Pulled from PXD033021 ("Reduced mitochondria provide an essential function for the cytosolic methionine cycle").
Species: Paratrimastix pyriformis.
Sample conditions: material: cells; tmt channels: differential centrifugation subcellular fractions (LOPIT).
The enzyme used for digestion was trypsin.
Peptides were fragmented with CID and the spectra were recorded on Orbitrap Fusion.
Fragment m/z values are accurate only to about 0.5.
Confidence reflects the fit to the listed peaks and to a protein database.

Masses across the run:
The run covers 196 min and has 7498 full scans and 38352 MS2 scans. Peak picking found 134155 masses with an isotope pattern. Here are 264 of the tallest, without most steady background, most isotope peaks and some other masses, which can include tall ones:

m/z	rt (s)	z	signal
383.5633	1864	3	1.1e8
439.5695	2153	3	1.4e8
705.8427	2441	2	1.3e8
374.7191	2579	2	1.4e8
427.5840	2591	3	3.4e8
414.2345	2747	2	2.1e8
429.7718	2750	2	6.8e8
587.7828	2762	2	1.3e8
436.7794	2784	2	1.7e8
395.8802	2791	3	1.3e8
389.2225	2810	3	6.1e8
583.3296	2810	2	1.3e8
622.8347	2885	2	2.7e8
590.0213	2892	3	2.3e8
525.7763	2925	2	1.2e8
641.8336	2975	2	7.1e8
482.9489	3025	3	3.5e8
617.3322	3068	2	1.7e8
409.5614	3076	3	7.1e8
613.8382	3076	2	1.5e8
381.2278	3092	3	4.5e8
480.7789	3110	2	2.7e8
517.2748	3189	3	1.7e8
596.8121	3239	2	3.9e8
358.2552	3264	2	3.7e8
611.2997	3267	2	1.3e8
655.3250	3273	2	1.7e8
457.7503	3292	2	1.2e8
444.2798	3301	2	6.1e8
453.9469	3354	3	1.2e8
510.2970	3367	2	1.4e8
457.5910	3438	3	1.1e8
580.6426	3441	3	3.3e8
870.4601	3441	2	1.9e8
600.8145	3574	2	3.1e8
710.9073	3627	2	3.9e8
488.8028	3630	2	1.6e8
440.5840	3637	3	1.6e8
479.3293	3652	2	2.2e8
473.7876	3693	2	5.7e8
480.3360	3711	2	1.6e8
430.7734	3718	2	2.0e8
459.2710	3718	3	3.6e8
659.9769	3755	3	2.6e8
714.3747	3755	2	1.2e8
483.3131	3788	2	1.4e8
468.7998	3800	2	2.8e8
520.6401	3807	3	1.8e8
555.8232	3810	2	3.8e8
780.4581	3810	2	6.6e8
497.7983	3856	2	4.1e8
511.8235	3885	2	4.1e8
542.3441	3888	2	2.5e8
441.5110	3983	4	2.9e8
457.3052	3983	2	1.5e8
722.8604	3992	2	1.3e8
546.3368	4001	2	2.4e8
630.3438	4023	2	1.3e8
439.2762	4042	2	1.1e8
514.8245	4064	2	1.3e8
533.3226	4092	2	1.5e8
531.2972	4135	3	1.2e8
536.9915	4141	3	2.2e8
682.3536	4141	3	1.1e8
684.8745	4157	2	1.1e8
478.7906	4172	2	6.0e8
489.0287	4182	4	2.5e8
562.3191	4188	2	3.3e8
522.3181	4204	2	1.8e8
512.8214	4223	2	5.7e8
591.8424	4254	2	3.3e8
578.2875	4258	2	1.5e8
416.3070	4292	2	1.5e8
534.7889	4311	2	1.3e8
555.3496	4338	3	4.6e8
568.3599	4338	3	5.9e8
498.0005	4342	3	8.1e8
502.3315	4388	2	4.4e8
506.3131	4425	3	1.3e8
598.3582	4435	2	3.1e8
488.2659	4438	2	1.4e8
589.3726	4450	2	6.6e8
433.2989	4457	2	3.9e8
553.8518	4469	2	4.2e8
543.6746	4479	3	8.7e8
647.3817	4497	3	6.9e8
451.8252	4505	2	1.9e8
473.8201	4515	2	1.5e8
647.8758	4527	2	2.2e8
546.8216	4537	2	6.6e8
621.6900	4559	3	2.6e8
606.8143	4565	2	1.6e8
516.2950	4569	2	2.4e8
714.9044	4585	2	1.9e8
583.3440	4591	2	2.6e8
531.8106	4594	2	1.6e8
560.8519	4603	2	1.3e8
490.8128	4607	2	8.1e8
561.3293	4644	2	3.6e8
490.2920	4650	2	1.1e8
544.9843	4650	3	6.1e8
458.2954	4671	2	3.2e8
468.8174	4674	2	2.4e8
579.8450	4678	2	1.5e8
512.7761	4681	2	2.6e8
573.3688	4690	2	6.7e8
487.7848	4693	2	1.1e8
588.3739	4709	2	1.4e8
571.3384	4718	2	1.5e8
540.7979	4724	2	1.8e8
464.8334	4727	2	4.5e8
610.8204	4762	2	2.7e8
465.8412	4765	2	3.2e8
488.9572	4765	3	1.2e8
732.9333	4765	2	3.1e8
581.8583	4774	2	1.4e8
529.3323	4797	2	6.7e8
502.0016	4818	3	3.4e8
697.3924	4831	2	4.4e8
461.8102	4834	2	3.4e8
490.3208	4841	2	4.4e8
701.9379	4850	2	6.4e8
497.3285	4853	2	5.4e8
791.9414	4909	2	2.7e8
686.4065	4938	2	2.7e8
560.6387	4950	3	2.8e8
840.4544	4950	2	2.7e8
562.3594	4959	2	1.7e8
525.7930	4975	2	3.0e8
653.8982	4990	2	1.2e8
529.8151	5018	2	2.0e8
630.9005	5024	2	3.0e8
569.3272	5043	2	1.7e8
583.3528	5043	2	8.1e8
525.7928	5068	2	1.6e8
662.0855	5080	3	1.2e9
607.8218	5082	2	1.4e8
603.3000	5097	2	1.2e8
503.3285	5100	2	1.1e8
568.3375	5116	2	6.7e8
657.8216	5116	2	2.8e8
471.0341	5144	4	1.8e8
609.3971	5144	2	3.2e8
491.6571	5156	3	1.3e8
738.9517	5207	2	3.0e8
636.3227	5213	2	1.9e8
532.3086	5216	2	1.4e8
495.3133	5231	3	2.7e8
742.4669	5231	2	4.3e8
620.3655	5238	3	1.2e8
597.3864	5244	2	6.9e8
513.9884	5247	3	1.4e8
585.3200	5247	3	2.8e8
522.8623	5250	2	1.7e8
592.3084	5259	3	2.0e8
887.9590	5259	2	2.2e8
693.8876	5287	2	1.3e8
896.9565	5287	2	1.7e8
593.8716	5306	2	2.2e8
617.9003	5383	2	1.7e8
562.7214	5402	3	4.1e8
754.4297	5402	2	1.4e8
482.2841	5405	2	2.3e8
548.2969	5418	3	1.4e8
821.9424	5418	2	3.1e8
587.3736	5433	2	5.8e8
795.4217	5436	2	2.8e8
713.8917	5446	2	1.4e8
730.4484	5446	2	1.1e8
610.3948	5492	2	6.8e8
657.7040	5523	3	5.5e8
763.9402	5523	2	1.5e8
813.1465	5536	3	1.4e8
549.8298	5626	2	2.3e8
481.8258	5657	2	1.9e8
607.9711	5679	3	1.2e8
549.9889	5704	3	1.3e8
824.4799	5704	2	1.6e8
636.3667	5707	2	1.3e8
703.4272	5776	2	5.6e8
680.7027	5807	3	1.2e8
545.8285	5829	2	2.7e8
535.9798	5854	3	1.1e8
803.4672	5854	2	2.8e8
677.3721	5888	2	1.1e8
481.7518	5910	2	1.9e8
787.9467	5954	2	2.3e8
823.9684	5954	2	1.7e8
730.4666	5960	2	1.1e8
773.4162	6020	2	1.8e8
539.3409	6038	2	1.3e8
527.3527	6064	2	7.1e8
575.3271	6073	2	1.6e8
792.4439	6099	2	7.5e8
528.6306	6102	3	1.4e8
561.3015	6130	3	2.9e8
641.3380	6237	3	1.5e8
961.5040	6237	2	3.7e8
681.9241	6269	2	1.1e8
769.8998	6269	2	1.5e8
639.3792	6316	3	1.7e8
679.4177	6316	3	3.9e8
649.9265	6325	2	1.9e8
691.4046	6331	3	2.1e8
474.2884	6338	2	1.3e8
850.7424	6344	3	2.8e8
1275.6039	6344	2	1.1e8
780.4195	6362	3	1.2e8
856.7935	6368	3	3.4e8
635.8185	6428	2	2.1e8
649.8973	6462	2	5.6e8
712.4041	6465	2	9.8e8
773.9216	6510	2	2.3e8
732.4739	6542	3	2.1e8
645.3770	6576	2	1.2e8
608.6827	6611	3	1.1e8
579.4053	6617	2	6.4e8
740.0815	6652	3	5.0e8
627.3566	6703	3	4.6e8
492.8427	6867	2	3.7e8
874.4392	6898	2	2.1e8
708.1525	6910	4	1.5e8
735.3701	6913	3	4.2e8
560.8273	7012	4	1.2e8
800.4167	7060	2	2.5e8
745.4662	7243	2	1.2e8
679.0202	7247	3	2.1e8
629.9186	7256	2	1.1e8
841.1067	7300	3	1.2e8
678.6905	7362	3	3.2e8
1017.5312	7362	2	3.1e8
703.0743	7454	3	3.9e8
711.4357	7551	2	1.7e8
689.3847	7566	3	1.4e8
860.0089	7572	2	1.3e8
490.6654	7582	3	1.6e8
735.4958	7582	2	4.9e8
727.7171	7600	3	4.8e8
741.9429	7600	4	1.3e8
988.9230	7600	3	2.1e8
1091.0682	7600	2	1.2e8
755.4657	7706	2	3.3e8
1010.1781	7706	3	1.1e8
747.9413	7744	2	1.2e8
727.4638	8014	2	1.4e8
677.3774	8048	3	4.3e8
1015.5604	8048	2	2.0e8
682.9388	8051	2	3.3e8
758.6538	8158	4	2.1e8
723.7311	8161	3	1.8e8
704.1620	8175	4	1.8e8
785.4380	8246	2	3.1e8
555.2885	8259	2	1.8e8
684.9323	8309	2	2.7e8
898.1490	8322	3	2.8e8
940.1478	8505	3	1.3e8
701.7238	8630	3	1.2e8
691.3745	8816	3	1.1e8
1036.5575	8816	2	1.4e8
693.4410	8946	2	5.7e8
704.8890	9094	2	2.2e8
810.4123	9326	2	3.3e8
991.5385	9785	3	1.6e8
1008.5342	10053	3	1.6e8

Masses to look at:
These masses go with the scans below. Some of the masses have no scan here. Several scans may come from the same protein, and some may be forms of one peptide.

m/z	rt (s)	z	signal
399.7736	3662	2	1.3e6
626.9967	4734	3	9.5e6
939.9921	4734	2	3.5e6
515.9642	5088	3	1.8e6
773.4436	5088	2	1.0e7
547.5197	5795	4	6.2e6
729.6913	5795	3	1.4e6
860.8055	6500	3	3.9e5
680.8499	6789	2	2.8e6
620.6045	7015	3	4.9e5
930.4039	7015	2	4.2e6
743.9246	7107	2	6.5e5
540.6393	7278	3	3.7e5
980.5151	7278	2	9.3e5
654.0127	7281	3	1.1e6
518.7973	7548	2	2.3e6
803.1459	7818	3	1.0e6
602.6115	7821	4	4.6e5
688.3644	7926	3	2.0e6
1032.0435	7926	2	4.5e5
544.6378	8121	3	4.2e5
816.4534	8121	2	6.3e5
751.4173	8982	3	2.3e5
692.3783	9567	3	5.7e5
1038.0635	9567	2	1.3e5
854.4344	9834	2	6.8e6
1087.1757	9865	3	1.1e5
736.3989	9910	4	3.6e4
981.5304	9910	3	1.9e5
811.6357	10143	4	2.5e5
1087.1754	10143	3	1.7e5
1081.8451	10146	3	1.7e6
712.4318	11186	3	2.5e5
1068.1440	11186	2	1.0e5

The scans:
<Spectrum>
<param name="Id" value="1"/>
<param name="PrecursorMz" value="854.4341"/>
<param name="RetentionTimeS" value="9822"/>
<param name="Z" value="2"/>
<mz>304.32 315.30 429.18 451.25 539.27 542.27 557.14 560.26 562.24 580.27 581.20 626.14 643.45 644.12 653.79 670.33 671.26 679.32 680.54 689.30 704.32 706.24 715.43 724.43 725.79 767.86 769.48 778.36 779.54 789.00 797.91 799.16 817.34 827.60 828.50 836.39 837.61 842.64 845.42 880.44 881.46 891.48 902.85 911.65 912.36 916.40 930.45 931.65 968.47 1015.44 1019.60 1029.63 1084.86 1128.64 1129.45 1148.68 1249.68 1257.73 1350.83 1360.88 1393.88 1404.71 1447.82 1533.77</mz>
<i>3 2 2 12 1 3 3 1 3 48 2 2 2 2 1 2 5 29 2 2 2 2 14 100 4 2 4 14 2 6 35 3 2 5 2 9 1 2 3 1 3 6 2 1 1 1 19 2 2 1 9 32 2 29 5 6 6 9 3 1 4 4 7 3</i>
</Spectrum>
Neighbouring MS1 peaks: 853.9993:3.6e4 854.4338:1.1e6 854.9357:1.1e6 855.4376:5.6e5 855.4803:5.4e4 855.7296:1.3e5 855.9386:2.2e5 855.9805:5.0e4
Suggested sequence: [Acetyl]-AFPTTEQLVVEFER [99%]
Ions assigned: 304.32 is y2 +ER, 451.25 is y3 +F, 580.27 is y4 +E, 679.32 is y5 +V, 778.36 is y6 +V, 891.48 is y7 +L, 1019.60 is y8 +Q, 1148.68 is y9 +E, 1249.68 is y10 +T, 1350.83 is y11 +T, 1447.82 is y12 +P, 724.43 is y12 2+, 797.91 is y13 2+ +F, 817.34 is b7, 930.45 is b8 +L, 1029.63 is b9 +V, 1128.64 is b10 +V, 1257.73 is b11 +E, 1404.71 is b12 +F, 1533.77 is b13 +E, 562.24 is y4-H2O, 715.43 is y12-H2O 2+, 789.00 is y13-H2O 2+, 542.27 is b5-H2O, 671.26 is b6-H2O, 845.42 is parent-H2O 2+, 581.20 is y4 13C, 779.54 is y6 13C, 931.65 is b8 13C, 1129.45 is b10 13C

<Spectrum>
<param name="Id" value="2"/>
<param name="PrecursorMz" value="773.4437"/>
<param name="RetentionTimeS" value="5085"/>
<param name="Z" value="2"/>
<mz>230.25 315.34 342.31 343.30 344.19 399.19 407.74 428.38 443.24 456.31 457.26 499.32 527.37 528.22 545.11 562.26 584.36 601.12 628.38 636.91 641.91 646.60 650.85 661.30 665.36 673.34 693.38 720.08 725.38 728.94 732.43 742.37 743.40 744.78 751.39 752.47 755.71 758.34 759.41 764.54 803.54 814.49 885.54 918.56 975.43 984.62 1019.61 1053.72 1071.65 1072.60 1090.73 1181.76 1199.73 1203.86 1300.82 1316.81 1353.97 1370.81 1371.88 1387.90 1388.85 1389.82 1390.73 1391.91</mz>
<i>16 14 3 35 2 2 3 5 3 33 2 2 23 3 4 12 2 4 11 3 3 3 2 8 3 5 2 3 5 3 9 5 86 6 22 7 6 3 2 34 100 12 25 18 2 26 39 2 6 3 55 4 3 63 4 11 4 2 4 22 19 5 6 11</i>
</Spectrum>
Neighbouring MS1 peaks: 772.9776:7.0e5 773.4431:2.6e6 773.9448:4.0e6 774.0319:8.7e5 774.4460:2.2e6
Suggested sequence: [TMT6plex]-LLATDAAVSQTAR [99%]
Ions assigned: 562.26 is y5, 661.30 is y6 +V, 732.43 is y7 +A, 803.54 is y8 +A, 918.56 is y9 +D, 1019.61 is y10 +T, 1090.73 is y11 +A, 1203.86 is y12 +L, 343.30 is b1 +[TMT6plex]-L, 456.31 is b2 +L, 527.37 is b3 +A, 628.38 is b4 +T, 743.40 is b5 +D, 814.49 is b6 +A, 885.54 is b7 +A, 984.62 is b8 +V, 1071.65 is b9 +S, 1199.73 is b10 +Q, 1300.82 is b11 +T, 1371.88 is b12 +A, 725.38 is b5-H2O, 1053.72 is b9-H2O, 1181.76 is b10-H2O, 315.34 is a1, 428.38 is a2, 499.32 is a3, 764.54 is parent-H2O 2+, 528.22 is b3 13C

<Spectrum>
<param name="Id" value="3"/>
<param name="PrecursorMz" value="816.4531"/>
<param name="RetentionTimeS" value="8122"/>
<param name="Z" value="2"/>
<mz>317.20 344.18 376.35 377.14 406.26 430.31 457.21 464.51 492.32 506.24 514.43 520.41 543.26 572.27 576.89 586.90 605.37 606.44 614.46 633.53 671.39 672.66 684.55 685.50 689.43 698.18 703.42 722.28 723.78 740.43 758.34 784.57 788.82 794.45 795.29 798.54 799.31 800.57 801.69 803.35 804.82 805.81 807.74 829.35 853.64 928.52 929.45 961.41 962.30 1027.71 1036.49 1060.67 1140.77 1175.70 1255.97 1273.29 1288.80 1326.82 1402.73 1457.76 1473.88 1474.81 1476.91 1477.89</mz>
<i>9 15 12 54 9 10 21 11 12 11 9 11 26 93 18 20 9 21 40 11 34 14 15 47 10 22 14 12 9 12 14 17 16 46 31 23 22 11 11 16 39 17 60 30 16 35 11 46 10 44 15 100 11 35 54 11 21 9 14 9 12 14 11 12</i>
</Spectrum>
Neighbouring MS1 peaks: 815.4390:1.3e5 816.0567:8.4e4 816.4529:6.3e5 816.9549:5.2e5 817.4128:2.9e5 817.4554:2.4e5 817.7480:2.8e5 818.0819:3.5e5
Suggested sequence: [TMT6plex]-NIDVSAVVIDAMR [99%]
Ions assigned: 377.14 is y3 +AMR, 492.32 is y4 +D, 605.37 is y5 +I, 803.35 is y7 +VV, 961.41 is y9 +SA, 1060.67 is y10 +V, 1175.70 is y11 +D, 1288.80 is y12 +I, 344.18 is b1 +[TMT6plex]-N, 457.21 is b2 +I, 572.27 is b3 +D, 671.39 is b4 +V, 758.34 is b5 +S, 829.35 is b6 +A, 928.52 is b7 +V, 1027.71 is b8 +V, 1140.77 is b9 +I, 1326.82 is b11 +DA, 1457.76 is b12 +M, 740.43 is b5-H2O, 807.74 is parent-H2O 2+, 929.45 is b7 13C, 962.30 is y9 13C

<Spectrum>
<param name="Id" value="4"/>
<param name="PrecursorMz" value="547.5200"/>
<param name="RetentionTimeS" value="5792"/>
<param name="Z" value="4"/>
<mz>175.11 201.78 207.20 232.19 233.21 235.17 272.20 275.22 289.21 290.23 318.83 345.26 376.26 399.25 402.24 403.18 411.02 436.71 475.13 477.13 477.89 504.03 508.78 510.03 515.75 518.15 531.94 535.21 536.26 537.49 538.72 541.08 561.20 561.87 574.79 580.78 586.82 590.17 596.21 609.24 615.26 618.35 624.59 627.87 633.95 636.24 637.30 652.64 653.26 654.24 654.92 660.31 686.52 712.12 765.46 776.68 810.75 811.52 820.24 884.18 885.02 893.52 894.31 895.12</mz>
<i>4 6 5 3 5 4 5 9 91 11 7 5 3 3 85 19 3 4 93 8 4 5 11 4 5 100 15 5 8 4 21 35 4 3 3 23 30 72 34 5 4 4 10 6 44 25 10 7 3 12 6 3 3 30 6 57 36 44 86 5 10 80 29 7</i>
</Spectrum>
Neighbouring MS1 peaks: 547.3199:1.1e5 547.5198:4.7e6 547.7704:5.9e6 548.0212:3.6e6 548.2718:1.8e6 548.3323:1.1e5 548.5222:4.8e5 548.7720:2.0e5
Suggested sequence: [TMT6plex]-DWEHRPAWDESFLGGR [99%]
Ions assigned: 175.11 is y1 +R, 232.19 is y2 +G, 289.21 is y3 +G, 402.24 is y4 +L, 275.22 is y5 2+ +F, 636.24 is y6 +S, 765.46 is y7 +E, 345.26 is b1 +[TMT6plex]-D, 660.31 is b3 +WE, 654.24 is b8 2+, 712.12 is b9 2+ +D, 475.13 is b9 3+, 776.68 is b10 2+ +E, 518.15 is b10 3+, 820.24 is b11 2+ +S, 893.52 is b12 2+ +F, 596.21 is b12 3+, 633.95 is b13 3+ +L, 403.18 is y4 13C, 637.30 is y6 13C

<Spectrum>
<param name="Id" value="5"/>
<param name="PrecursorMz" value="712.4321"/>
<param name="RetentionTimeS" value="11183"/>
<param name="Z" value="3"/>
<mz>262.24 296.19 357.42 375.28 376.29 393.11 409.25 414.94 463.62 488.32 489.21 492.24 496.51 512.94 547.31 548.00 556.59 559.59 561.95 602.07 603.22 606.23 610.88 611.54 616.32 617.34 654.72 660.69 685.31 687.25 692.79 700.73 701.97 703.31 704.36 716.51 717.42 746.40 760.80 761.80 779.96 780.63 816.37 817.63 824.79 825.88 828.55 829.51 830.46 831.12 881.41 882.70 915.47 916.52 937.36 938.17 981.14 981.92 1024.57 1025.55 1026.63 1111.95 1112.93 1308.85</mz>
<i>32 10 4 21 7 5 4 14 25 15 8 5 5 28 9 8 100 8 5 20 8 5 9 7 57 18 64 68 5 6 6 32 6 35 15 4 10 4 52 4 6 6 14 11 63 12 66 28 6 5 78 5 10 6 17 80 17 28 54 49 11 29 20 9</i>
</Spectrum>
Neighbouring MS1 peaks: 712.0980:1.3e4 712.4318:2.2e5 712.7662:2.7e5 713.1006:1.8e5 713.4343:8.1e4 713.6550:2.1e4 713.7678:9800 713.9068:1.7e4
Suggested sequence: [TMT6plex]-DWALLPVPVVLSGALLSR [99%]
Ions assigned: 262.24 is y2 +SR, 375.28 is y3 +L, 488.32 is y4 +L, 559.59 is y5 +A, 616.32 is y6 +G, 703.31 is y7 +S, 816.37 is y8 +L, 915.47 is y9 +V, 556.59 is y11 2+ +PV, 606.23 is y12 2+ +V, 654.72 is y13 2+ +P, 828.55 is b5, 414.94 is b5 2+, 1024.57 is b7 +PV, 512.94 is b7 2+, 610.88 is b9 2+ +PV, 660.69 is b10 2+ +V, 717.42 is b11 2+ +L, 760.80 is b12 2+ +S, 824.79 is b14 2+ +GA, 881.41 is b15 2+ +L, 981.14 is b17 2+ +LS, 685.31 is y7-H2O, 547.31 is y11-H2O 2+, 779.96 is b13-H2O 2+, 602.07 is b9-H2O 2+ or b3, 376.29 is y3 13C, 617.34 is y6 13C, 704.36 is y7 13C, 829.51 is b5 13C, 916.52 is y9 13C

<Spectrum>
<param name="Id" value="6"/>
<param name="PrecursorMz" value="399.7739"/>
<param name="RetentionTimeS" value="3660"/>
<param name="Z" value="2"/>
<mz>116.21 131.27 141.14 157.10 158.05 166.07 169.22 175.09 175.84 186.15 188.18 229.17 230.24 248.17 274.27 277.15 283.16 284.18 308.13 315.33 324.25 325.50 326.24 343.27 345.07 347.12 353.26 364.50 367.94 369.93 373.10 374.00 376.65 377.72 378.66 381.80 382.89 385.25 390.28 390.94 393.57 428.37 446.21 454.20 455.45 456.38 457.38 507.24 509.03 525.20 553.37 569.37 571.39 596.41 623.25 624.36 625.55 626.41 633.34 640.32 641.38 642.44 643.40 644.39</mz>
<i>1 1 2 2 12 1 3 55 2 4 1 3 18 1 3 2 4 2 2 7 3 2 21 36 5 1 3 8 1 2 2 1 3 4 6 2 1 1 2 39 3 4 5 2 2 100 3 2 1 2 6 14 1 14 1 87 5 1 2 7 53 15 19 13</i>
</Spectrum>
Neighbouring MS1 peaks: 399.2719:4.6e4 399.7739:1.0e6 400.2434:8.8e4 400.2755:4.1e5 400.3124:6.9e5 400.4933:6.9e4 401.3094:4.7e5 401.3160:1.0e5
Suggested sequence: no reliable match

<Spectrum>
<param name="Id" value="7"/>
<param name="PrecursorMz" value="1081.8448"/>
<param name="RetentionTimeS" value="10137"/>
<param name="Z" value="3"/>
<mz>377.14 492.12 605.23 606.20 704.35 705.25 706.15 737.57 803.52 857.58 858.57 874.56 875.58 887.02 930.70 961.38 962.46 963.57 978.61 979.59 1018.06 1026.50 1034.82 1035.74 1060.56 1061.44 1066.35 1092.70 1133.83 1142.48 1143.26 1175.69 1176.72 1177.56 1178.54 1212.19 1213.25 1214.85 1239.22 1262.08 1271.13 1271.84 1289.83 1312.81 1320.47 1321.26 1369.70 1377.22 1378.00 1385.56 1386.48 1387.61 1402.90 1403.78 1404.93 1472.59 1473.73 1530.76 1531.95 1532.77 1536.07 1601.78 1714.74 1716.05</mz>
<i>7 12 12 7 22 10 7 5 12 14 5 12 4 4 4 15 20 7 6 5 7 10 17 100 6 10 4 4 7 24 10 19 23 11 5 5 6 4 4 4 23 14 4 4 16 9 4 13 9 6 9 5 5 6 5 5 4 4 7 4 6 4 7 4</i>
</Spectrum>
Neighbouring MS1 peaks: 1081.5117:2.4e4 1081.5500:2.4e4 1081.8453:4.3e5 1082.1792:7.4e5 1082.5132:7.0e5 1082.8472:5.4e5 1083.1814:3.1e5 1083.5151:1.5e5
Relative to scan 3, this peptide measures about 1611.62 Da heavier. The peaks in common include that scan's y3, y4, y5, y7, y9, y10 and y11.
Suggested sequence: [TMT6plex]-MTEDMNDDGFSQIQNIDVSAVVIDAMR [99%]
Ions assigned: 377.14 is y3 +AMR, 492.12 is y4 +D, 605.23 is y5 +I, 704.35 is y6 +V, 803.52 is y7 +V, 874.56 is y8 +A, 961.38 is y9 +S, 1060.56 is y10 +V, 1175.69 is y11 +D, 1402.90 is y13 +NI, 1530.76 is y14 +Q, 1066.35 is b7, 1385.56 is b10 +DGF, 1472.59 is b11 +S, 857.58 is b13 2+ +QI, 978.61 is b15 2+ +QN, 1034.82 is b16 2+ +I, 1092.70 is b17 2+ +D, 1142.48 is b18 2+ +V, 1320.47 is b22 2+, 1176.72 is b19-H2O 2+, 1212.19 is b20-H2O 2+, 705.25 is y6 13C, 875.58 is y8 13C, 1473.73 is b11 13C

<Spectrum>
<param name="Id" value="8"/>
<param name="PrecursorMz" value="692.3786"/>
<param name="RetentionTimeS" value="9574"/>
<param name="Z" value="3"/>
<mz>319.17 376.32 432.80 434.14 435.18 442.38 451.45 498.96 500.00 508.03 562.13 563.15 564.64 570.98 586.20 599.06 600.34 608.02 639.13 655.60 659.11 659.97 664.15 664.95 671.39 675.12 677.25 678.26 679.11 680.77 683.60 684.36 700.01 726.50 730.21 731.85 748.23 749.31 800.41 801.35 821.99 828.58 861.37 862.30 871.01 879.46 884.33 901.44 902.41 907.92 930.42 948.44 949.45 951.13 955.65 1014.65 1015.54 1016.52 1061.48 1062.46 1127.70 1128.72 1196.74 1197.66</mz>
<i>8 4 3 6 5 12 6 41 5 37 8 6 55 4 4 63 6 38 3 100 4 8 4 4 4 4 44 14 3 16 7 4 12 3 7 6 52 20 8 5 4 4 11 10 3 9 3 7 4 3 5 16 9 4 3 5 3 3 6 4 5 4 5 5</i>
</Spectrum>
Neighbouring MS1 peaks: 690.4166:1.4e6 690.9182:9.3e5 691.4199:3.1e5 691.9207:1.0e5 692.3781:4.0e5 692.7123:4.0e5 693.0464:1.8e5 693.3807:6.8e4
Suggested sequence: [TMT6plex]-VGALTETLLSLADQDGSR [99%]
Ions assigned: 319.17 is y3 +GSR, 434.14 is y4 +D, 562.13 is y5 +Q, 677.25 is y6 +D, 748.23 is y7 +A, 861.37 is y8 +L, 948.44 is y9 +S, 1061.48 is y10 +L, 671.39 is b5, 800.41 is b6 +E, 901.44 is b7 +T, 1014.65 is b8 +L, 508.03 is b8 2+, 1127.70 is b9 +L, 564.64 is b9 2+, 608.02 is b10 2+ +S, 700.01 is b12 2+ +LA, 879.46 is b15 2+ +DQD, 951.13 is b17 2+ +GS, 930.42 is y9-H2O, 599.06 is b10-H2O 2+, 655.60 is b11-H2O 2+, 678.26 is y6 13C, 749.31 is y7 13C, 801.35 is b6 13C, 902.41 is b7 13C, 949.45 is y9 13C, 1015.54 is b8 13C, 1062.46 is y10 13C

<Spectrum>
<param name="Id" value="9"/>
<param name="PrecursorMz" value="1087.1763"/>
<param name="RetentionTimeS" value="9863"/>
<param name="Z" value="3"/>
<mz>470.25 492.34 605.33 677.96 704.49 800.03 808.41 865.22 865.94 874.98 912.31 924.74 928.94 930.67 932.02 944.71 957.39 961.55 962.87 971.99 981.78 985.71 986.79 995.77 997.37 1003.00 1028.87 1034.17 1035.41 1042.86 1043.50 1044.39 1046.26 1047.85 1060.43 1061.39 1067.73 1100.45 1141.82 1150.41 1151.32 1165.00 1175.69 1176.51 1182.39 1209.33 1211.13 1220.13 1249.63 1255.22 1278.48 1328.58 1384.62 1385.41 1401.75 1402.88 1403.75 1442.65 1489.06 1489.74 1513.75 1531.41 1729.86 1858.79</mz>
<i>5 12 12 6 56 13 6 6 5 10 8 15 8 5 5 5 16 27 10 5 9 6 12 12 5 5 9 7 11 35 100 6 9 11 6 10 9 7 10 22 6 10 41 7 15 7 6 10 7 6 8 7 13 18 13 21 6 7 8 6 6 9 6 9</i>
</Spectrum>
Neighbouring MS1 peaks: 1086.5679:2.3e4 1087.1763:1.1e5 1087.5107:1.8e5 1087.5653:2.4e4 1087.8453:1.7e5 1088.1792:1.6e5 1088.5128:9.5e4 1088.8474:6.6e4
Against scan 7, the neutral mass is about 15.99 Da heavier. Shared peaks include scan 7's y4, y5, y6, y9, y11 and y13. Shifted by that mass, divided by the ion's charge: that scan's b10 to 1401.75, b15 2+ to 986.79, b16 2+ to 1042.86, b18 2+ to 1150.41.
Suggested sequence: [TMT6plex]-MTEDM[Oxidation]NDDGFSQIQNIDVSAVVIDAMR [55%] or [TMT6plex]-M[Oxidation]TEDMNDDGFSQIQNIDVSAVVIDAMR [30%]
Ions assigned, assuming the first: 492.34 is y4, 605.33 is y5 +I, 704.49 is y6 +V, 961.55 is y9 +SAV, 1175.69 is y11 +DV, 1402.88 is y13 +NI, 1401.75 is b10, 1729.86 is b13 +SQI, 986.79 is b15 2+ +QN, 1042.86 is b16 2+ +I, 1150.41 is b18 2+ +DV, 1034.17 is b16-H2O 2+, 1220.13 is b20-H2O 2+, 1384.62 is b10-NH3 or b23 2+, 1176.51 is y11 13C, 1403.75 is y13 13C

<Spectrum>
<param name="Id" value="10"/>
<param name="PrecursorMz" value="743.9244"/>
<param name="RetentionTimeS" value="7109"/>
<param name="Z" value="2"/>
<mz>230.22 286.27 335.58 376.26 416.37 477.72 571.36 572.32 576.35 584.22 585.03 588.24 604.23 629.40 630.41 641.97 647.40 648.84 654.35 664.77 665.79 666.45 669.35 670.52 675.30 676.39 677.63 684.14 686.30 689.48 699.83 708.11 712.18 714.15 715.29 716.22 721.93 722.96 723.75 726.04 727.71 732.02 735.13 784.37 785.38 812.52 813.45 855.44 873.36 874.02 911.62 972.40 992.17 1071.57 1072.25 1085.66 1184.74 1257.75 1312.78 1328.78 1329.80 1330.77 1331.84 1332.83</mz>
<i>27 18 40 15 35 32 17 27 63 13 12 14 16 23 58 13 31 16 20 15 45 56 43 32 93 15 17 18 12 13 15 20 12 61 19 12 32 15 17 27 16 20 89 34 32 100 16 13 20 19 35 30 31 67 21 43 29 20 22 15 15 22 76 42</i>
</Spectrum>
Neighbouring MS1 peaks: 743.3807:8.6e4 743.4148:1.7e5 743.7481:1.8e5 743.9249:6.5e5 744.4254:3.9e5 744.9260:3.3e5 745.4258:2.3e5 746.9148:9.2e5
Suggested sequence: [TMT6plex]-WC[Carbamidomethyl]VPTVLVQR [99%]
Ions assigned: 812.52 is y7, 911.62 is y8 +V, 1071.57 is y9 +C[Carbamidomethyl], 416.37 is b1 +[TMT6plex]-W, 576.35 is b2 +C[Carbamidomethyl], 675.30 is b3 +V, 873.36 is b5 +PT, 1085.66 is b7 +VL, 1184.74 is b8 +V, 1312.78 is b9 +Q, 286.27 is y2-NH3, 855.44 is b5-H2O, 647.40 is a3, 735.13 is parent-H2O 2+, 676.39 is b3 13C, 813.45 is y7 13C

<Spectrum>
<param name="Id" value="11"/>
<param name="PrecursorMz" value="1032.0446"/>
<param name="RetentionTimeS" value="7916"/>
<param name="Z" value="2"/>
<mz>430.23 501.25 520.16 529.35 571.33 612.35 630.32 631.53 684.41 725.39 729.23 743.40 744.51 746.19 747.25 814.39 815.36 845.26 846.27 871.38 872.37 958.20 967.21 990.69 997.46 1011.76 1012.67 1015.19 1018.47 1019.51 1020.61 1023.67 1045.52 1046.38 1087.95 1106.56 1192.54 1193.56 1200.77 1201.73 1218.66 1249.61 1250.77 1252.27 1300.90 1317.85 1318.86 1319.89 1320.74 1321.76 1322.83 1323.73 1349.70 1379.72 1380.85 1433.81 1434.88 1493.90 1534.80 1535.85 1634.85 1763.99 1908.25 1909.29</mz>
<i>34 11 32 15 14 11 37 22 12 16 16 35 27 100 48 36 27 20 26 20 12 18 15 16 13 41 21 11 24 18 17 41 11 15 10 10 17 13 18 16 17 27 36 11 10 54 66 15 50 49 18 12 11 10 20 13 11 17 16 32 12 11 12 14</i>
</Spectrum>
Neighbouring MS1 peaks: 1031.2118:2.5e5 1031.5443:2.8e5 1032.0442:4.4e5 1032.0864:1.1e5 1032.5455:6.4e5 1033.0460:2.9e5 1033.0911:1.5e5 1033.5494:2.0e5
Suggested sequence: [TMT6plex]-AEVTIAGFSLVPEGAGC[Carbamidomethyl]R [99%]
Ions assigned: 520.16 is y5, 746.19 is y7 +PE, 845.26 is y8 +V, 958.20 is y9 +L, 1045.52 is y10 +S, 1192.54 is y11 +F, 1249.61 is y12 +G, 1320.74 is y13 +A, 1433.81 is y14 +I, 1534.80 is y15 +T, 430.23 is b2 +[TMT6plex]-AE, 529.35 is b3 +V, 630.32 is b4 +T, 743.40 is b5 +I, 814.39 is b6 +A, 871.38 is b7 +G, 1018.47 is b8 +F, 1218.66 is b10 +SL, 1317.85 is b11 +V, 729.23 is y7-NH3, 612.35 is b4-H2O, 725.39 is b5-H2O, 1200.77 is b10-H2O, 501.25 is a3, 747.25 is y7 13C, 872.37 is b7 13C, 1019.51 is b8 13C, 1193.56 is y11 13C, 1201.73 is b10-H2O 13C, 1321.76 is y13 13C, 1434.88 is y14 13C

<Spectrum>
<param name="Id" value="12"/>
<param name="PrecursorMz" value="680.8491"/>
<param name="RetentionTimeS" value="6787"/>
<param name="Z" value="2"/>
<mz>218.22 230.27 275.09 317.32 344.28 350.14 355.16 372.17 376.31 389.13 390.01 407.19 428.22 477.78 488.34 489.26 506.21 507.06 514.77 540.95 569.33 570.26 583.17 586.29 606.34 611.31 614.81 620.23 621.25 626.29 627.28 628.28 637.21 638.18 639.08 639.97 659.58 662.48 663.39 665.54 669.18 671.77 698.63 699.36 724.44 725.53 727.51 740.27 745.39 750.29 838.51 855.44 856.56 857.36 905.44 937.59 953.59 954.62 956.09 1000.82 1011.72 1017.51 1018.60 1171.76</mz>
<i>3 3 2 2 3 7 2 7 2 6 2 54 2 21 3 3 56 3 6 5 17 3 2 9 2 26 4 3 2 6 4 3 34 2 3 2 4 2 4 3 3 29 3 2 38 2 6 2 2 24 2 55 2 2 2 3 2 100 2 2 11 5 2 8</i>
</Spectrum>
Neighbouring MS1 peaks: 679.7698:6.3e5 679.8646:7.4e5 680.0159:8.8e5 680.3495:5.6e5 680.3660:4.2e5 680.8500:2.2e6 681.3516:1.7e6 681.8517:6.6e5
Suggested sequence: [TMT6plex]-NGPILMVGC[Carbamidomethyl]GN [99%]
Ions assigned: 350.14 is y3 +C[Carbamidomethyl]GN, 407.19 is y4 +G, 506.21 is y5 +V, 637.21 is y6 +M, 750.29 is y7 +L, 1017.51 is y10 +GPI, 344.28 is b1 +[TMT6plex]-N, 611.31 is b4 +GPI, 724.44 is b5 +L, 855.44 is b6 +M, 954.62 is b7 +V, 1011.72 is b8 +G, 1171.76 is b9 +C[Carbamidomethyl], 389.13 is y4-H2O, 489.26 is y5-NH3, 620.23 is y6-NH3, 838.51 is b6-NH3, 937.59 is b7-NH3, 671.77 is parent-H2O 2+, 390.01 is y4-H2O 13C, 507.06 is y5 13C, 638.18 is y6 13C, 725.53 is b5 13C, 856.56 is b6 13C, 1018.60 is y10 13C

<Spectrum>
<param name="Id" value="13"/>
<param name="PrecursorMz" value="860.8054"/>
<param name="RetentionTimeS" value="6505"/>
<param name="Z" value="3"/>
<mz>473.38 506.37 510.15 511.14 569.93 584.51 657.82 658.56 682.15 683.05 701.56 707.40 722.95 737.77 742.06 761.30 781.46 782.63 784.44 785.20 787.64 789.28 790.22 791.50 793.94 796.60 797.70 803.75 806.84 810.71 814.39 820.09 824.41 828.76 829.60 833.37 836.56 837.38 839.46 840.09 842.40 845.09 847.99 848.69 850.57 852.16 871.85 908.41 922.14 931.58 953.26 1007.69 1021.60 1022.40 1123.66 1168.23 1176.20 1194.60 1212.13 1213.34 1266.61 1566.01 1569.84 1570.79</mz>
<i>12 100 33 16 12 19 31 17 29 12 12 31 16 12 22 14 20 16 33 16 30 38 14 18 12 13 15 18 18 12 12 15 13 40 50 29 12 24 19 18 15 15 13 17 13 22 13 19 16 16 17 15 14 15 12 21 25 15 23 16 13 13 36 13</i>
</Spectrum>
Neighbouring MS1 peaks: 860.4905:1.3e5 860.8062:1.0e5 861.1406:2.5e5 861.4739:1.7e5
Suggested sequence: [TMT6plex]-VLK[TMT6plex]PDGVFVC[Carbamidomethyl]VSYGQPSNR [98%]
Ions assigned: 473.38 is y4, 908.41 is y8, 1007.69 is y9 +V, 1266.61 is y11 +VC[Carbamidomethyl], 1569.84 is y14 +GVF, 506.37 is b5 2+, 657.82 is b8 2+ +GVF, 787.64 is b10 2+ +VC[Carbamidomethyl], 837.38 is b11 2+ +V, 953.26 is b13-H2O 2+, 584.51 is y10 2+ or b7 2+, 707.40 is y12 2+ or b9 2+, 1570.79 is y14 13C

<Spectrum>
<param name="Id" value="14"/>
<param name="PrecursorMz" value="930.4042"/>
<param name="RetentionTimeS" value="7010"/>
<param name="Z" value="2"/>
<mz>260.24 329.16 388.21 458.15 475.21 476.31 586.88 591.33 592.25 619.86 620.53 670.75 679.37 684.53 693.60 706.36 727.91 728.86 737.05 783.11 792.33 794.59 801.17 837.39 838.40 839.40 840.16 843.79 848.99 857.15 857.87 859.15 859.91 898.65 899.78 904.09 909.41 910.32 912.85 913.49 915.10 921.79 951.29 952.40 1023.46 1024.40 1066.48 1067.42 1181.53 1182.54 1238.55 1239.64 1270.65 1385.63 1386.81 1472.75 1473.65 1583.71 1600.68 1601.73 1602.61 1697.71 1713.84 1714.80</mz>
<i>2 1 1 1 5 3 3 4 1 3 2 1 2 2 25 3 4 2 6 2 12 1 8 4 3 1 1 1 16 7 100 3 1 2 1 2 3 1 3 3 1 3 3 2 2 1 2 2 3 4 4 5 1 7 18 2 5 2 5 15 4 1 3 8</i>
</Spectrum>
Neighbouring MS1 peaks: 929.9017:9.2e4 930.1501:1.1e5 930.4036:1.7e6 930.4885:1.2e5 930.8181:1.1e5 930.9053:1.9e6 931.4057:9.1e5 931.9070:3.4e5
Suggested sequence: [TMT6plex]-MTEDMNDDGFSQIQ [90%]
Ions assigned: 260.24 is y2 +IQ, 388.21 is y3 +Q, 475.21 is y4 +S, 679.37 is y6 +GF, 909.41 is y8 +DD, 591.33 is b3 +[TMT6plex]-MTE, 706.36 is b4 +D, 837.39 is b5 +M, 1066.48 is b7 +ND, 1181.53 is b8 +D, 1238.55 is b9 +G, 1385.63 is b10 +F, 1600.68 is b12 +SQ, 1713.84 is b13 +I, 1583.71 is b12-NH3, 592.25 is b3 13C, 910.32 is y8 13C

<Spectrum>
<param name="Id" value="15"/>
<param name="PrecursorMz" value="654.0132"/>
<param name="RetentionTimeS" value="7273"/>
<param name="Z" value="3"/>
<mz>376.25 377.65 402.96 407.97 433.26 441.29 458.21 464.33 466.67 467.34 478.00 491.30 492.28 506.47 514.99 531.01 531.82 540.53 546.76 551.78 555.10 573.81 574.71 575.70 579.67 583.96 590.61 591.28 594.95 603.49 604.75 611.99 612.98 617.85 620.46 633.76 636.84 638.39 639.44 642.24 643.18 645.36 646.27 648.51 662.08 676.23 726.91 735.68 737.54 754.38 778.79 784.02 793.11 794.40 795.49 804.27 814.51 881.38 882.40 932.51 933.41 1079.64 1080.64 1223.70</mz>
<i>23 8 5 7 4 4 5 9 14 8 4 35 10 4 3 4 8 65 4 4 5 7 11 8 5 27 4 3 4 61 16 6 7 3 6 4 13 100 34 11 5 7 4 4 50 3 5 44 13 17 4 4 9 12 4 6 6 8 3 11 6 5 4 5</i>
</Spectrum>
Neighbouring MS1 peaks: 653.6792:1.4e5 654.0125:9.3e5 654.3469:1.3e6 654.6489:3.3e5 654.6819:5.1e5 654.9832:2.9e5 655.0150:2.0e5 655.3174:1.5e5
Suggested sequence: [TMT6plex]-SFPDQQFSGVFDK[TMT6plex] [99%]
Ions assigned: 376.25 is y1 +K[TMT6plex], 491.30 is y2 +D, 638.39 is y3 +F, 737.54 is y4 +V, 794.40 is y5 +G, 441.29 is y6 2+ +S, 514.99 is y7 2+ +F, 464.33 is b2 +[TMT6plex]-SF, 932.51 is b6, 466.67 is b6 2+, 1079.64 is b7 +F, 540.53 is b7 2+, 583.96 is b8 2+ +S, 1223.70 is b9 +G, 662.08 is b10 2+ +V, 735.68 is b11 2+ +F, 793.11 is b12 2+ +D, 620.46 is y3-H2O, 574.71 is b8-H2O 2+, 603.49 is b9-H2O 2+, 492.28 is y2 13C, 639.44 is y3 13C, 795.49 is y5 13C, 933.41 is b6 13C, 1080.64 is b7 13C

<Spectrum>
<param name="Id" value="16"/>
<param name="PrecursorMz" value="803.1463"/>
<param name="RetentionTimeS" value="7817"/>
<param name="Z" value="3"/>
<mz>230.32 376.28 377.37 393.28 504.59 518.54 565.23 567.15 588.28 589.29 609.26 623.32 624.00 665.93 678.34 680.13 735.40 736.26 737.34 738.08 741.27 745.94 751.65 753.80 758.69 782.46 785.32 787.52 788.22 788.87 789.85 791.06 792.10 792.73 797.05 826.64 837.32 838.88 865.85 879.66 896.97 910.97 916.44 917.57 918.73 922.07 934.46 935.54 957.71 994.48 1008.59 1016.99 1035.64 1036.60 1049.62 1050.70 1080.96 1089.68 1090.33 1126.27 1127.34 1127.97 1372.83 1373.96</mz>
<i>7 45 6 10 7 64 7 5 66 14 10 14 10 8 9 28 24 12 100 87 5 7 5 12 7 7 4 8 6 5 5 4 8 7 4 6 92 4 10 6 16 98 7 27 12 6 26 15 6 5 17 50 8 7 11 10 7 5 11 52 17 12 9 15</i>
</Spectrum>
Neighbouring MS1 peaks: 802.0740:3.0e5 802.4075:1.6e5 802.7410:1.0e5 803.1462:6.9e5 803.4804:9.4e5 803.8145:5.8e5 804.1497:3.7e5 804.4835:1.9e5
Suggested sequence: [TMT6plex]-YTALK[TMT6plex]PLLDQAFPDK[TMT6plex] [99%]
Ions assigned: 376.28 is y1 +K[TMT6plex], 588.28 is y3 +PD, 735.40 is y4 +F, 934.46 is y6 +QA, 1049.62 is y7 +D, 1372.83 is y10 +PLL, 865.85 is y11 2+ +K[TMT6plex], 922.07 is y12 2+ +L, 957.71 is y13 2+ +A, 1008.59 is y14 2+ +T, 393.28 is b1 +[TMT6plex]-Y, 565.23 is b3 +TA, 678.34 is b4 +L, 1035.64 is b5 +K[TMT6plex], 518.54 is b5 2+, 623.32 is b7 2+ +PL, 680.13 is b8 2+ +L, 737.34 is b9 2+ +D, 837.32 is b11 2+ +QA, 910.97 is b12 2+ +F, 1016.99 is b14 2+ +PD, 916.44 is y6-H2O, 917.57 is y6-NH3, 377.37 is y1 13C, 589.29 is y3 13C, 736.26 is y4 13C, 918.73 is y6-NH3 13C, 935.54 is y6 13C

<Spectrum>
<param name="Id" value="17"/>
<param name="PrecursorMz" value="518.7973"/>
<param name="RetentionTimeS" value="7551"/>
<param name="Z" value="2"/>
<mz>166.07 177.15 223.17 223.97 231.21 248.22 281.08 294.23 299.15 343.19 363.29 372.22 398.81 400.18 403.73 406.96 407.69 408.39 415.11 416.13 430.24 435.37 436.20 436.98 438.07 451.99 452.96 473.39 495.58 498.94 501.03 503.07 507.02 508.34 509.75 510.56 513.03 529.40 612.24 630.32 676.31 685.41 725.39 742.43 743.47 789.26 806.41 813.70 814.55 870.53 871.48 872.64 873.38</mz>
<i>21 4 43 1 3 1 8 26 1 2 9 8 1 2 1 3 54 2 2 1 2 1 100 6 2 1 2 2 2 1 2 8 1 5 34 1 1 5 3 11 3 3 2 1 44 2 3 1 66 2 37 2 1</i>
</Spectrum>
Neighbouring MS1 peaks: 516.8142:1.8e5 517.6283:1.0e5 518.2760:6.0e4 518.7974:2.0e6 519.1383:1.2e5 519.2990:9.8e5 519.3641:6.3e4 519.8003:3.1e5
Against scan 11, this peptide measures about 1026.49 Da lighter. Recurring here: that scan's b3, b4, b5, b6 and b7. Shifted by that mass: scan 11's y11 to 166.07 (y1 here), y12 to 223.17 (y2 here), y13 to 294.23 (y3 here), y15 to 508.34 (y5 here).
Suggested sequence: [TMT6plex]-AEVTIAGF [99%]
Ions assigned: 166.07 is y1 +F, 223.17 is y2 +G, 294.23 is y3 +A, 508.34 is y5 +TI, 529.40 is b3 +[TMT6plex]-AEV, 630.32 is b4 +T, 743.47 is b5 +I, 814.55 is b6 +A, 871.48 is b7 +G, 509.75 is parent-H2O 2+, 872.64 is b7 13C

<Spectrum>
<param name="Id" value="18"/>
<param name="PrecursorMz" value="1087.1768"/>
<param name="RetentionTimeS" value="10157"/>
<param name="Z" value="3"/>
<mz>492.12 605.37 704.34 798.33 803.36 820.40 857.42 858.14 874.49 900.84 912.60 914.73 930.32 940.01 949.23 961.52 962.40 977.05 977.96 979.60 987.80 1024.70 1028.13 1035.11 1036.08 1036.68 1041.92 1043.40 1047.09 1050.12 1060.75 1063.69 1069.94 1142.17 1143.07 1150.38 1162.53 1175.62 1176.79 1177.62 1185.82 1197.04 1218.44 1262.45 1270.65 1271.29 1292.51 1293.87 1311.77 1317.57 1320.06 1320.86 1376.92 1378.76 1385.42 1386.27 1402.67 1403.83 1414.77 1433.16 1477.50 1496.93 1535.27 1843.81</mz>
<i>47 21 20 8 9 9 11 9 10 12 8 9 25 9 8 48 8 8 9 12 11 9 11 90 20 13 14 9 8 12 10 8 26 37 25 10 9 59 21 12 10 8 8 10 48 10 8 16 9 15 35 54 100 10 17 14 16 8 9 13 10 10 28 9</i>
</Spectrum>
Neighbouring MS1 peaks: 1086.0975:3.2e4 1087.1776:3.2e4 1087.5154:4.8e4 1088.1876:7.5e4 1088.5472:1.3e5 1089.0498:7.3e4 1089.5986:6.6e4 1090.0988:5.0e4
Suggested sequence: [TMT6plex]-MTEDM[Oxidation]NDDGFSQIQNIDVSAVVIDAMR [50%] or [TMT6plex]-M[Oxidation]TEDMNDDGFSQIQNIDVSAVVIDAMR [40%]
Ions assigned, assuming the first: 492.12 is y4, 605.37 is y5 +I, 704.34 is y6 +V, 803.36 is y7 +V, 874.49 is y8 +A, 961.52 is y9 +S, 1175.62 is y11 +DV, 1402.67 is y13 +NI, 930.32 is y17 2+, 857.42 is y8-NH3, 1270.65 is y12-H2O, 949.23 is b6-H2O, 1433.16 is b24-H2O 2+, 962.40 is y9 13C, 1176.79 is y11 13C, 1403.83 is y13 13C

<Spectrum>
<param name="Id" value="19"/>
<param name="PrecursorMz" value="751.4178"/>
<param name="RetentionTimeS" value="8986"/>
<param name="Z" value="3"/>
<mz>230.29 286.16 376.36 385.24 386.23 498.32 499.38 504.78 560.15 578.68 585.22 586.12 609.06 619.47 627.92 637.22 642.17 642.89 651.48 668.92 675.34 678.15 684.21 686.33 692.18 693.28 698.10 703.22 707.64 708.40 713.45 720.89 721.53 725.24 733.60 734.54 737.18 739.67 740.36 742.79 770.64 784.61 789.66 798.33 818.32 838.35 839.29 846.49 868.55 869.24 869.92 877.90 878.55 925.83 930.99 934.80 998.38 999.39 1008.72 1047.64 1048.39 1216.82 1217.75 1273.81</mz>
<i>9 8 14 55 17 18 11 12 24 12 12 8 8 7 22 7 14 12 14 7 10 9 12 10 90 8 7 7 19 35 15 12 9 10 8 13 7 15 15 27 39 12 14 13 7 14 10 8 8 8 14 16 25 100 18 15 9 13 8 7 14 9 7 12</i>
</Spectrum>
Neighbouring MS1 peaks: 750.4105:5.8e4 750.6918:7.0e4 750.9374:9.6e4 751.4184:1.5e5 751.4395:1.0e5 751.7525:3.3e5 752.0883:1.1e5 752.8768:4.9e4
Suggested sequence: [TMT6plex]-QPITAQEWAWVQSIPLR [99%]
Ions assigned: 385.24 is y3 +PLR, 498.32 is y4 +I, 585.22 is y5 +S, 713.45 is y6 +Q, 998.38 is y8 +WV, 740.36 is b5, 868.55 is b6 +Q, 627.92 is b9 2+ +EWA, 720.89 is b10 2+ +W, 770.64 is b11 2+ +V, 877.90 is b13 2+ +QS, 934.80 is b14 2+ +I, 651.48 is b4-H2O, 925.83 is b14-H2O 2+, 386.23 is y3 13C

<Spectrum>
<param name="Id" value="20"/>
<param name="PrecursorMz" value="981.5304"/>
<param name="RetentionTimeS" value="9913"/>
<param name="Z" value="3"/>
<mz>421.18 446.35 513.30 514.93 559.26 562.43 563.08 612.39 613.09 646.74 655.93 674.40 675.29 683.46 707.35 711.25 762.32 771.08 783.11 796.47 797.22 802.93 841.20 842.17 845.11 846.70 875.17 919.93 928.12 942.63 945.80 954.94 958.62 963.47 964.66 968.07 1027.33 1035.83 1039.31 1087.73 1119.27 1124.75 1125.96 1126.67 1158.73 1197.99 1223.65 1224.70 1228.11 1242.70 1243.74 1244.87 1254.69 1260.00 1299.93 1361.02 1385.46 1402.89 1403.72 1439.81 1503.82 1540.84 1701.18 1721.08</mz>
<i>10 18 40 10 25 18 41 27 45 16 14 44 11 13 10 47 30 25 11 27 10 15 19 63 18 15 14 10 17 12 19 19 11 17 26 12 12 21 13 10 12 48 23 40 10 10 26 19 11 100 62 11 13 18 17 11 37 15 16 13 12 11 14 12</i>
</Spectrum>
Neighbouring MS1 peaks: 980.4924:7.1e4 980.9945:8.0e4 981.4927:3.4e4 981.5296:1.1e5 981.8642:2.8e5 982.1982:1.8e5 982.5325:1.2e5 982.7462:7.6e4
Suggested sequence: [TMT6plex]-GVPDGSVLAVVSETC[Carbamidomethyl]PGLTSIDLTGIR [90%]
Ions assigned: 446.35 is y4, 559.26 is y5 +L, 674.40 is y6 +D, 1242.70 is y12, 1402.89 is y13 +C[Carbamidomethyl], 1503.82 is y14 +T, 513.30 is b9 2+, 1124.75 is b10 +V, 563.08 is b10 2+, 1223.65 is b11 +V, 1439.81 is b13 +SE, 1540.84 is b14 +T, 771.08 is b14 2+, 928.12 is b17 2+ +C[Carbamidomethyl]PG, 1299.93 is b24 2+, 711.25 is b13-H2O 2+, 842.17 is b15-H2O 2+, 675.29 is y6 13C, 1224.70 is b11 13C, 1243.74 is y12 13C, 1403.72 is y13 13C

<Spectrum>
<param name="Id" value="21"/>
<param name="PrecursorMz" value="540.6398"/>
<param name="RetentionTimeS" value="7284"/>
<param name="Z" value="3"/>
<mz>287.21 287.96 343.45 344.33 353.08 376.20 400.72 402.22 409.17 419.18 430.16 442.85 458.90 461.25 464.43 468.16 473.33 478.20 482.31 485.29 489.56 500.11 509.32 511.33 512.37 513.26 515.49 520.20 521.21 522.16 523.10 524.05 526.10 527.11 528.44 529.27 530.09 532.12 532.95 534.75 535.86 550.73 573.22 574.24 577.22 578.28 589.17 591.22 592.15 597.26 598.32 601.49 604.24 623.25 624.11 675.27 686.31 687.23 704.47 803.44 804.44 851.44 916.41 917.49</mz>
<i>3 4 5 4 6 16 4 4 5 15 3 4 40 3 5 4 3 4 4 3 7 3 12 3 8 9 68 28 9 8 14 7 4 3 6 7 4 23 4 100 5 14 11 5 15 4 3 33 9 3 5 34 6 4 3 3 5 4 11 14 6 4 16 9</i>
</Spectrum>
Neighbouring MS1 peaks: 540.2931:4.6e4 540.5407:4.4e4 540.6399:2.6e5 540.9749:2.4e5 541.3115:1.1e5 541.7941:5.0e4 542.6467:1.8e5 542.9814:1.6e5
Suggested sequence: [TMT6plex]-TFVPELLATPM[Oxidation]R [99%]
Ions assigned: 419.18 is y3 +PM[Oxidation]R, 520.20 is y4 +T, 591.22 is y5 +A, 704.47 is y6 +L, 409.17 is y7 2+ +L, 478.20 is b2 +[TMT6plex]-TF, 577.22 is b3 +V, 803.44 is b5 +PE, 916.41 is b6 +L, 458.90 is b6 2+, 515.49 is b7 2+ +L, 550.73 is b8 2+ +A, 601.49 is b9 2+ +T, 573.22 is y5-H2O, 513.26 is y9-H2O 2+, 534.75 is parent-H2O 3+, 521.21 is y4 13C, 578.28 is b3 13C, 592.15 is y5 13C, 804.44 is b5 13C, 917.49 is b6 13C

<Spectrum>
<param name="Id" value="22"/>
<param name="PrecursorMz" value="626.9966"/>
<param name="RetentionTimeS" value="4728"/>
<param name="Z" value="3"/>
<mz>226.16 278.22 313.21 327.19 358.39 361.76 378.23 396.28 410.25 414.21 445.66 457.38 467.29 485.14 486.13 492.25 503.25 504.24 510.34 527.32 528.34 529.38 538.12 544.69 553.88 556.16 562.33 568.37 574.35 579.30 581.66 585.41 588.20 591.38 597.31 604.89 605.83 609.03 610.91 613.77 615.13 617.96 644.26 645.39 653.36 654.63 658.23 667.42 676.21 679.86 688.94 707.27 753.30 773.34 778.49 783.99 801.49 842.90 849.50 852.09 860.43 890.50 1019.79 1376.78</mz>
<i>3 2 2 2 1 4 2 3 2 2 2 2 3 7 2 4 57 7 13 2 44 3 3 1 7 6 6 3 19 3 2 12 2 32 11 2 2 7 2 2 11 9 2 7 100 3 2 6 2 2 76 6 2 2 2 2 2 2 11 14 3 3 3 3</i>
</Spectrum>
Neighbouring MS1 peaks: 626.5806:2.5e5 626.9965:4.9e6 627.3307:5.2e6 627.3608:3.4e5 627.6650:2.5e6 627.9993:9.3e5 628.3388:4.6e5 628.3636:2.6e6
Suggested sequence: [TMT6plex]-GVAAPPPAESQAAPQTSA [99%]
Ions assigned: 278.22 is y3 +TSA, 503.25 is y5 +PQ, 574.35 is y6 +A, 645.39 is y7 +A, 860.43 is y9 +SQ, 457.38 is b3 +[TMT6plex]-GVA, 528.34 is b4 +A, 890.50 is b8, 1019.79 is b9 +E, 553.88 is b10 2+ +S, 617.96 is b11 2+ +Q, 653.36 is b12 2+ +A, 1376.78 is b13 +A, 688.94 is b13 2+, 852.09 is b16 2+ +PQT, 609.03 is b11-H2O 2+, 679.86 is b13-H2O 2+, 597.31 is a5, 510.34 is b9 2+ or b4-H2O, 504.24 is y5 13C, 529.38 is b4 13C

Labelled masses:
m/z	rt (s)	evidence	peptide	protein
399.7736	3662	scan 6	unknown	-
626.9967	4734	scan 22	[TMT6plex]-GVAAPPPAESQAAPQTSA	Methyltransferase type 11 domain-containing protein (A0ABQ8UF84)
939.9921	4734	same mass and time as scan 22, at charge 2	[TMT6plex]-GVAAPPPAESQAAPQTSA	Methyltransferase type 11 domain-containing protein (A0ABQ8UF84)
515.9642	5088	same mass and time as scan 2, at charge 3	[TMT6plex]-LLATDAAVSQTAR	Uncharacterized protein (A0ABQ8USX0)
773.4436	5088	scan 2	[TMT6plex]-LLATDAAVSQTAR	Uncharacterized protein (A0ABQ8USX0)
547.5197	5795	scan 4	[TMT6plex]-DWEHRPAWDESFLGGR	START domain-containing protein (A0ABQ8UKN4)
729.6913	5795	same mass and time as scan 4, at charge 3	[TMT6plex]-DWEHRPAWDESFLGGR	START domain-containing protein (A0ABQ8UKN4)
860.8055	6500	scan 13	[TMT6plex]-VLK[TMT6plex]PDGVFVC[Carbamidomethyl]VSYGQPSNR	Methyltransferase type 11 domain-containing protein (A0ABQ8UF84)
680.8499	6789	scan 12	[TMT6plex]-NGPILMVGC[Carbamidomethyl]GN	Methyltransferase type 11 domain-containing protein (A0ABQ8UF84)
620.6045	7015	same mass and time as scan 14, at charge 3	[TMT6plex]-MTEDMNDDGFSQIQ	Methyltransferase type 11 domain-containing protein (A0ABQ8UF84)
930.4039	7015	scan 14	[TMT6plex]-MTEDMNDDGFSQIQ	Methyltransferase type 11 domain-containing protein (A0ABQ8UF84)
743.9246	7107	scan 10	[TMT6plex]-WC[Carbamidomethyl]VPTVLVQR	Heterotrimeric G-protein (A0ABQ8UWC7)
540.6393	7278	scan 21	[TMT6plex]-TFVPELLATPM[Oxidation]R	Uncharacterized protein (A0ABQ8USX0)
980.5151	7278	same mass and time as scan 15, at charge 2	[TMT6plex]-SFPDQQFSGVFDK[TMT6plex]	Methyltransferase type 11 domain-containing protein (A0ABQ8UF84)
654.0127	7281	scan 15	[TMT6plex]-SFPDQQFSGVFDK[TMT6plex]	Methyltransferase type 11 domain-containing protein (A0ABQ8UF84)
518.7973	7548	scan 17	[TMT6plex]-AEVTIAGF	START domain-containing protein (A0ABQ8UKN4)
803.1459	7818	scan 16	[TMT6plex]-YTALK[TMT6plex]PLLDQAFPDK[TMT6plex]	Methyltransferase type 11 domain-containing protein (A0ABQ8UF84)
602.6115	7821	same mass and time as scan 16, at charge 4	[TMT6plex]-YTALK[TMT6plex]PLLDQAFPDK[TMT6plex]	Methyltransferase type 11 domain-containing protein (A0ABQ8UF84)
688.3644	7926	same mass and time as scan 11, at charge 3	[TMT6plex]-AEVTIAGFSLVPEGAGC[Carbamidomethyl]R	START domain-containing protein (A0ABQ8UKN4)
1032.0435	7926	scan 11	[TMT6plex]-AEVTIAGFSLVPEGAGC[Carbamidomethyl]R	START domain-containing protein (A0ABQ8UKN4)
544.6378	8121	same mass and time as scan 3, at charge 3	[TMT6plex]-NIDVSAVVIDAMR	Methyltransferase type 11 domain-containing protein (A0ABQ8UF84)
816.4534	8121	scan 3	[TMT6plex]-NIDVSAVVIDAMR	Methyltransferase type 11 domain-containing protein (A0ABQ8UF84)
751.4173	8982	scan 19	[TMT6plex]-QPITAQEWAWVQSIPLR	Heterotrimeric G-protein (A0ABQ8UWC7)
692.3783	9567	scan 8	[TMT6plex]-VGALTETLLSLADQDGSR	Heterotrimeric G-protein (A0ABQ8UWC7)
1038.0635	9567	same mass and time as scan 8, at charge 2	[TMT6plex]-VGALTETLLSLADQDGSR	Heterotrimeric G-protein (A0ABQ8UWC7)
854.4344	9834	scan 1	[Acetyl]-AFPTTEQLVVEFER	START domain-containing protein (A0ABQ8UKN4)
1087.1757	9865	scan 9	[TMT6plex]-MTEDM[Oxidation]NDDGFSQIQNIDVSAVVIDAMR (site uncertain)	Methyltransferase type 11 domain-containing protein (A0ABQ8UF84)
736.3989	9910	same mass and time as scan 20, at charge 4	[TMT6plex]-GVPDGSVLAVVSETC[Carbamidomethyl]PGLTSIDLTGIR	Heterotrimeric G-protein (A0ABQ8UWC7)
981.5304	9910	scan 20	[TMT6plex]-GVPDGSVLAVVSETC[Carbamidomethyl]PGLTSIDLTGIR	Heterotrimeric G-protein (A0ABQ8UWC7)
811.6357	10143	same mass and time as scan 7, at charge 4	[TMT6plex]-MTEDMNDDGFSQIQNIDVSAVVIDAMR	Methyltransferase type 11 domain-containing protein (A0ABQ8UF84)
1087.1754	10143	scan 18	[TMT6plex]-MTEDM[Oxidation]NDDGFSQIQNIDVSAVVIDAMR (site uncertain)	Methyltransferase type 11 domain-containing protein (A0ABQ8UF84)
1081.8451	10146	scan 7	[TMT6plex]-MTEDMNDDGFSQIQNIDVSAVVIDAMR	Methyltransferase type 11 domain-containing protein (A0ABQ8UF84)
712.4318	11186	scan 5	[TMT6plex]-DWALLPVPVVLSGALLSR	Uncharacterized protein (A0ABQ8USX0)
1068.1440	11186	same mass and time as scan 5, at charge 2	[TMT6plex]-DWALLPVPVVLSGALLSR	Uncharacterized protein (A0ABQ8USX0)

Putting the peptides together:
- Scans 1, 4, 11 and 17: 4 peptides of START domain-containing protein (PAPYR_6542, A0ABQ8UKN4). These scans cover residues 2-15, 64-79 and 140-157 of its 196 residues.
- Scans 2, 5 and 21: 3 peptides of Uncharacterized protein (PAPYR_1425, A0ABQ8USX0). These scans cover residues 28-40, 275-286 and 680-697 of its 709 residues.
- Scans 3, 7, 9, 12, 13, 14, 15, 16, 18 and 22: 8 peptides of Methyltransferase type 11 domain-containing protein (PAPYR_6439, A0ABQ8UF84). These scans cover residues 27-52, 55-81, 101-113, 139-157 and 200-217 of its 217 residues.
- Scans 8, 10, 19 and 20: 4 peptides of Heterotrimeric G-protein (PAPYR_466, A0ABQ8UWC7). These scans cover residues 758-784, 889-906 and 1735-1761 of its 1810 residues.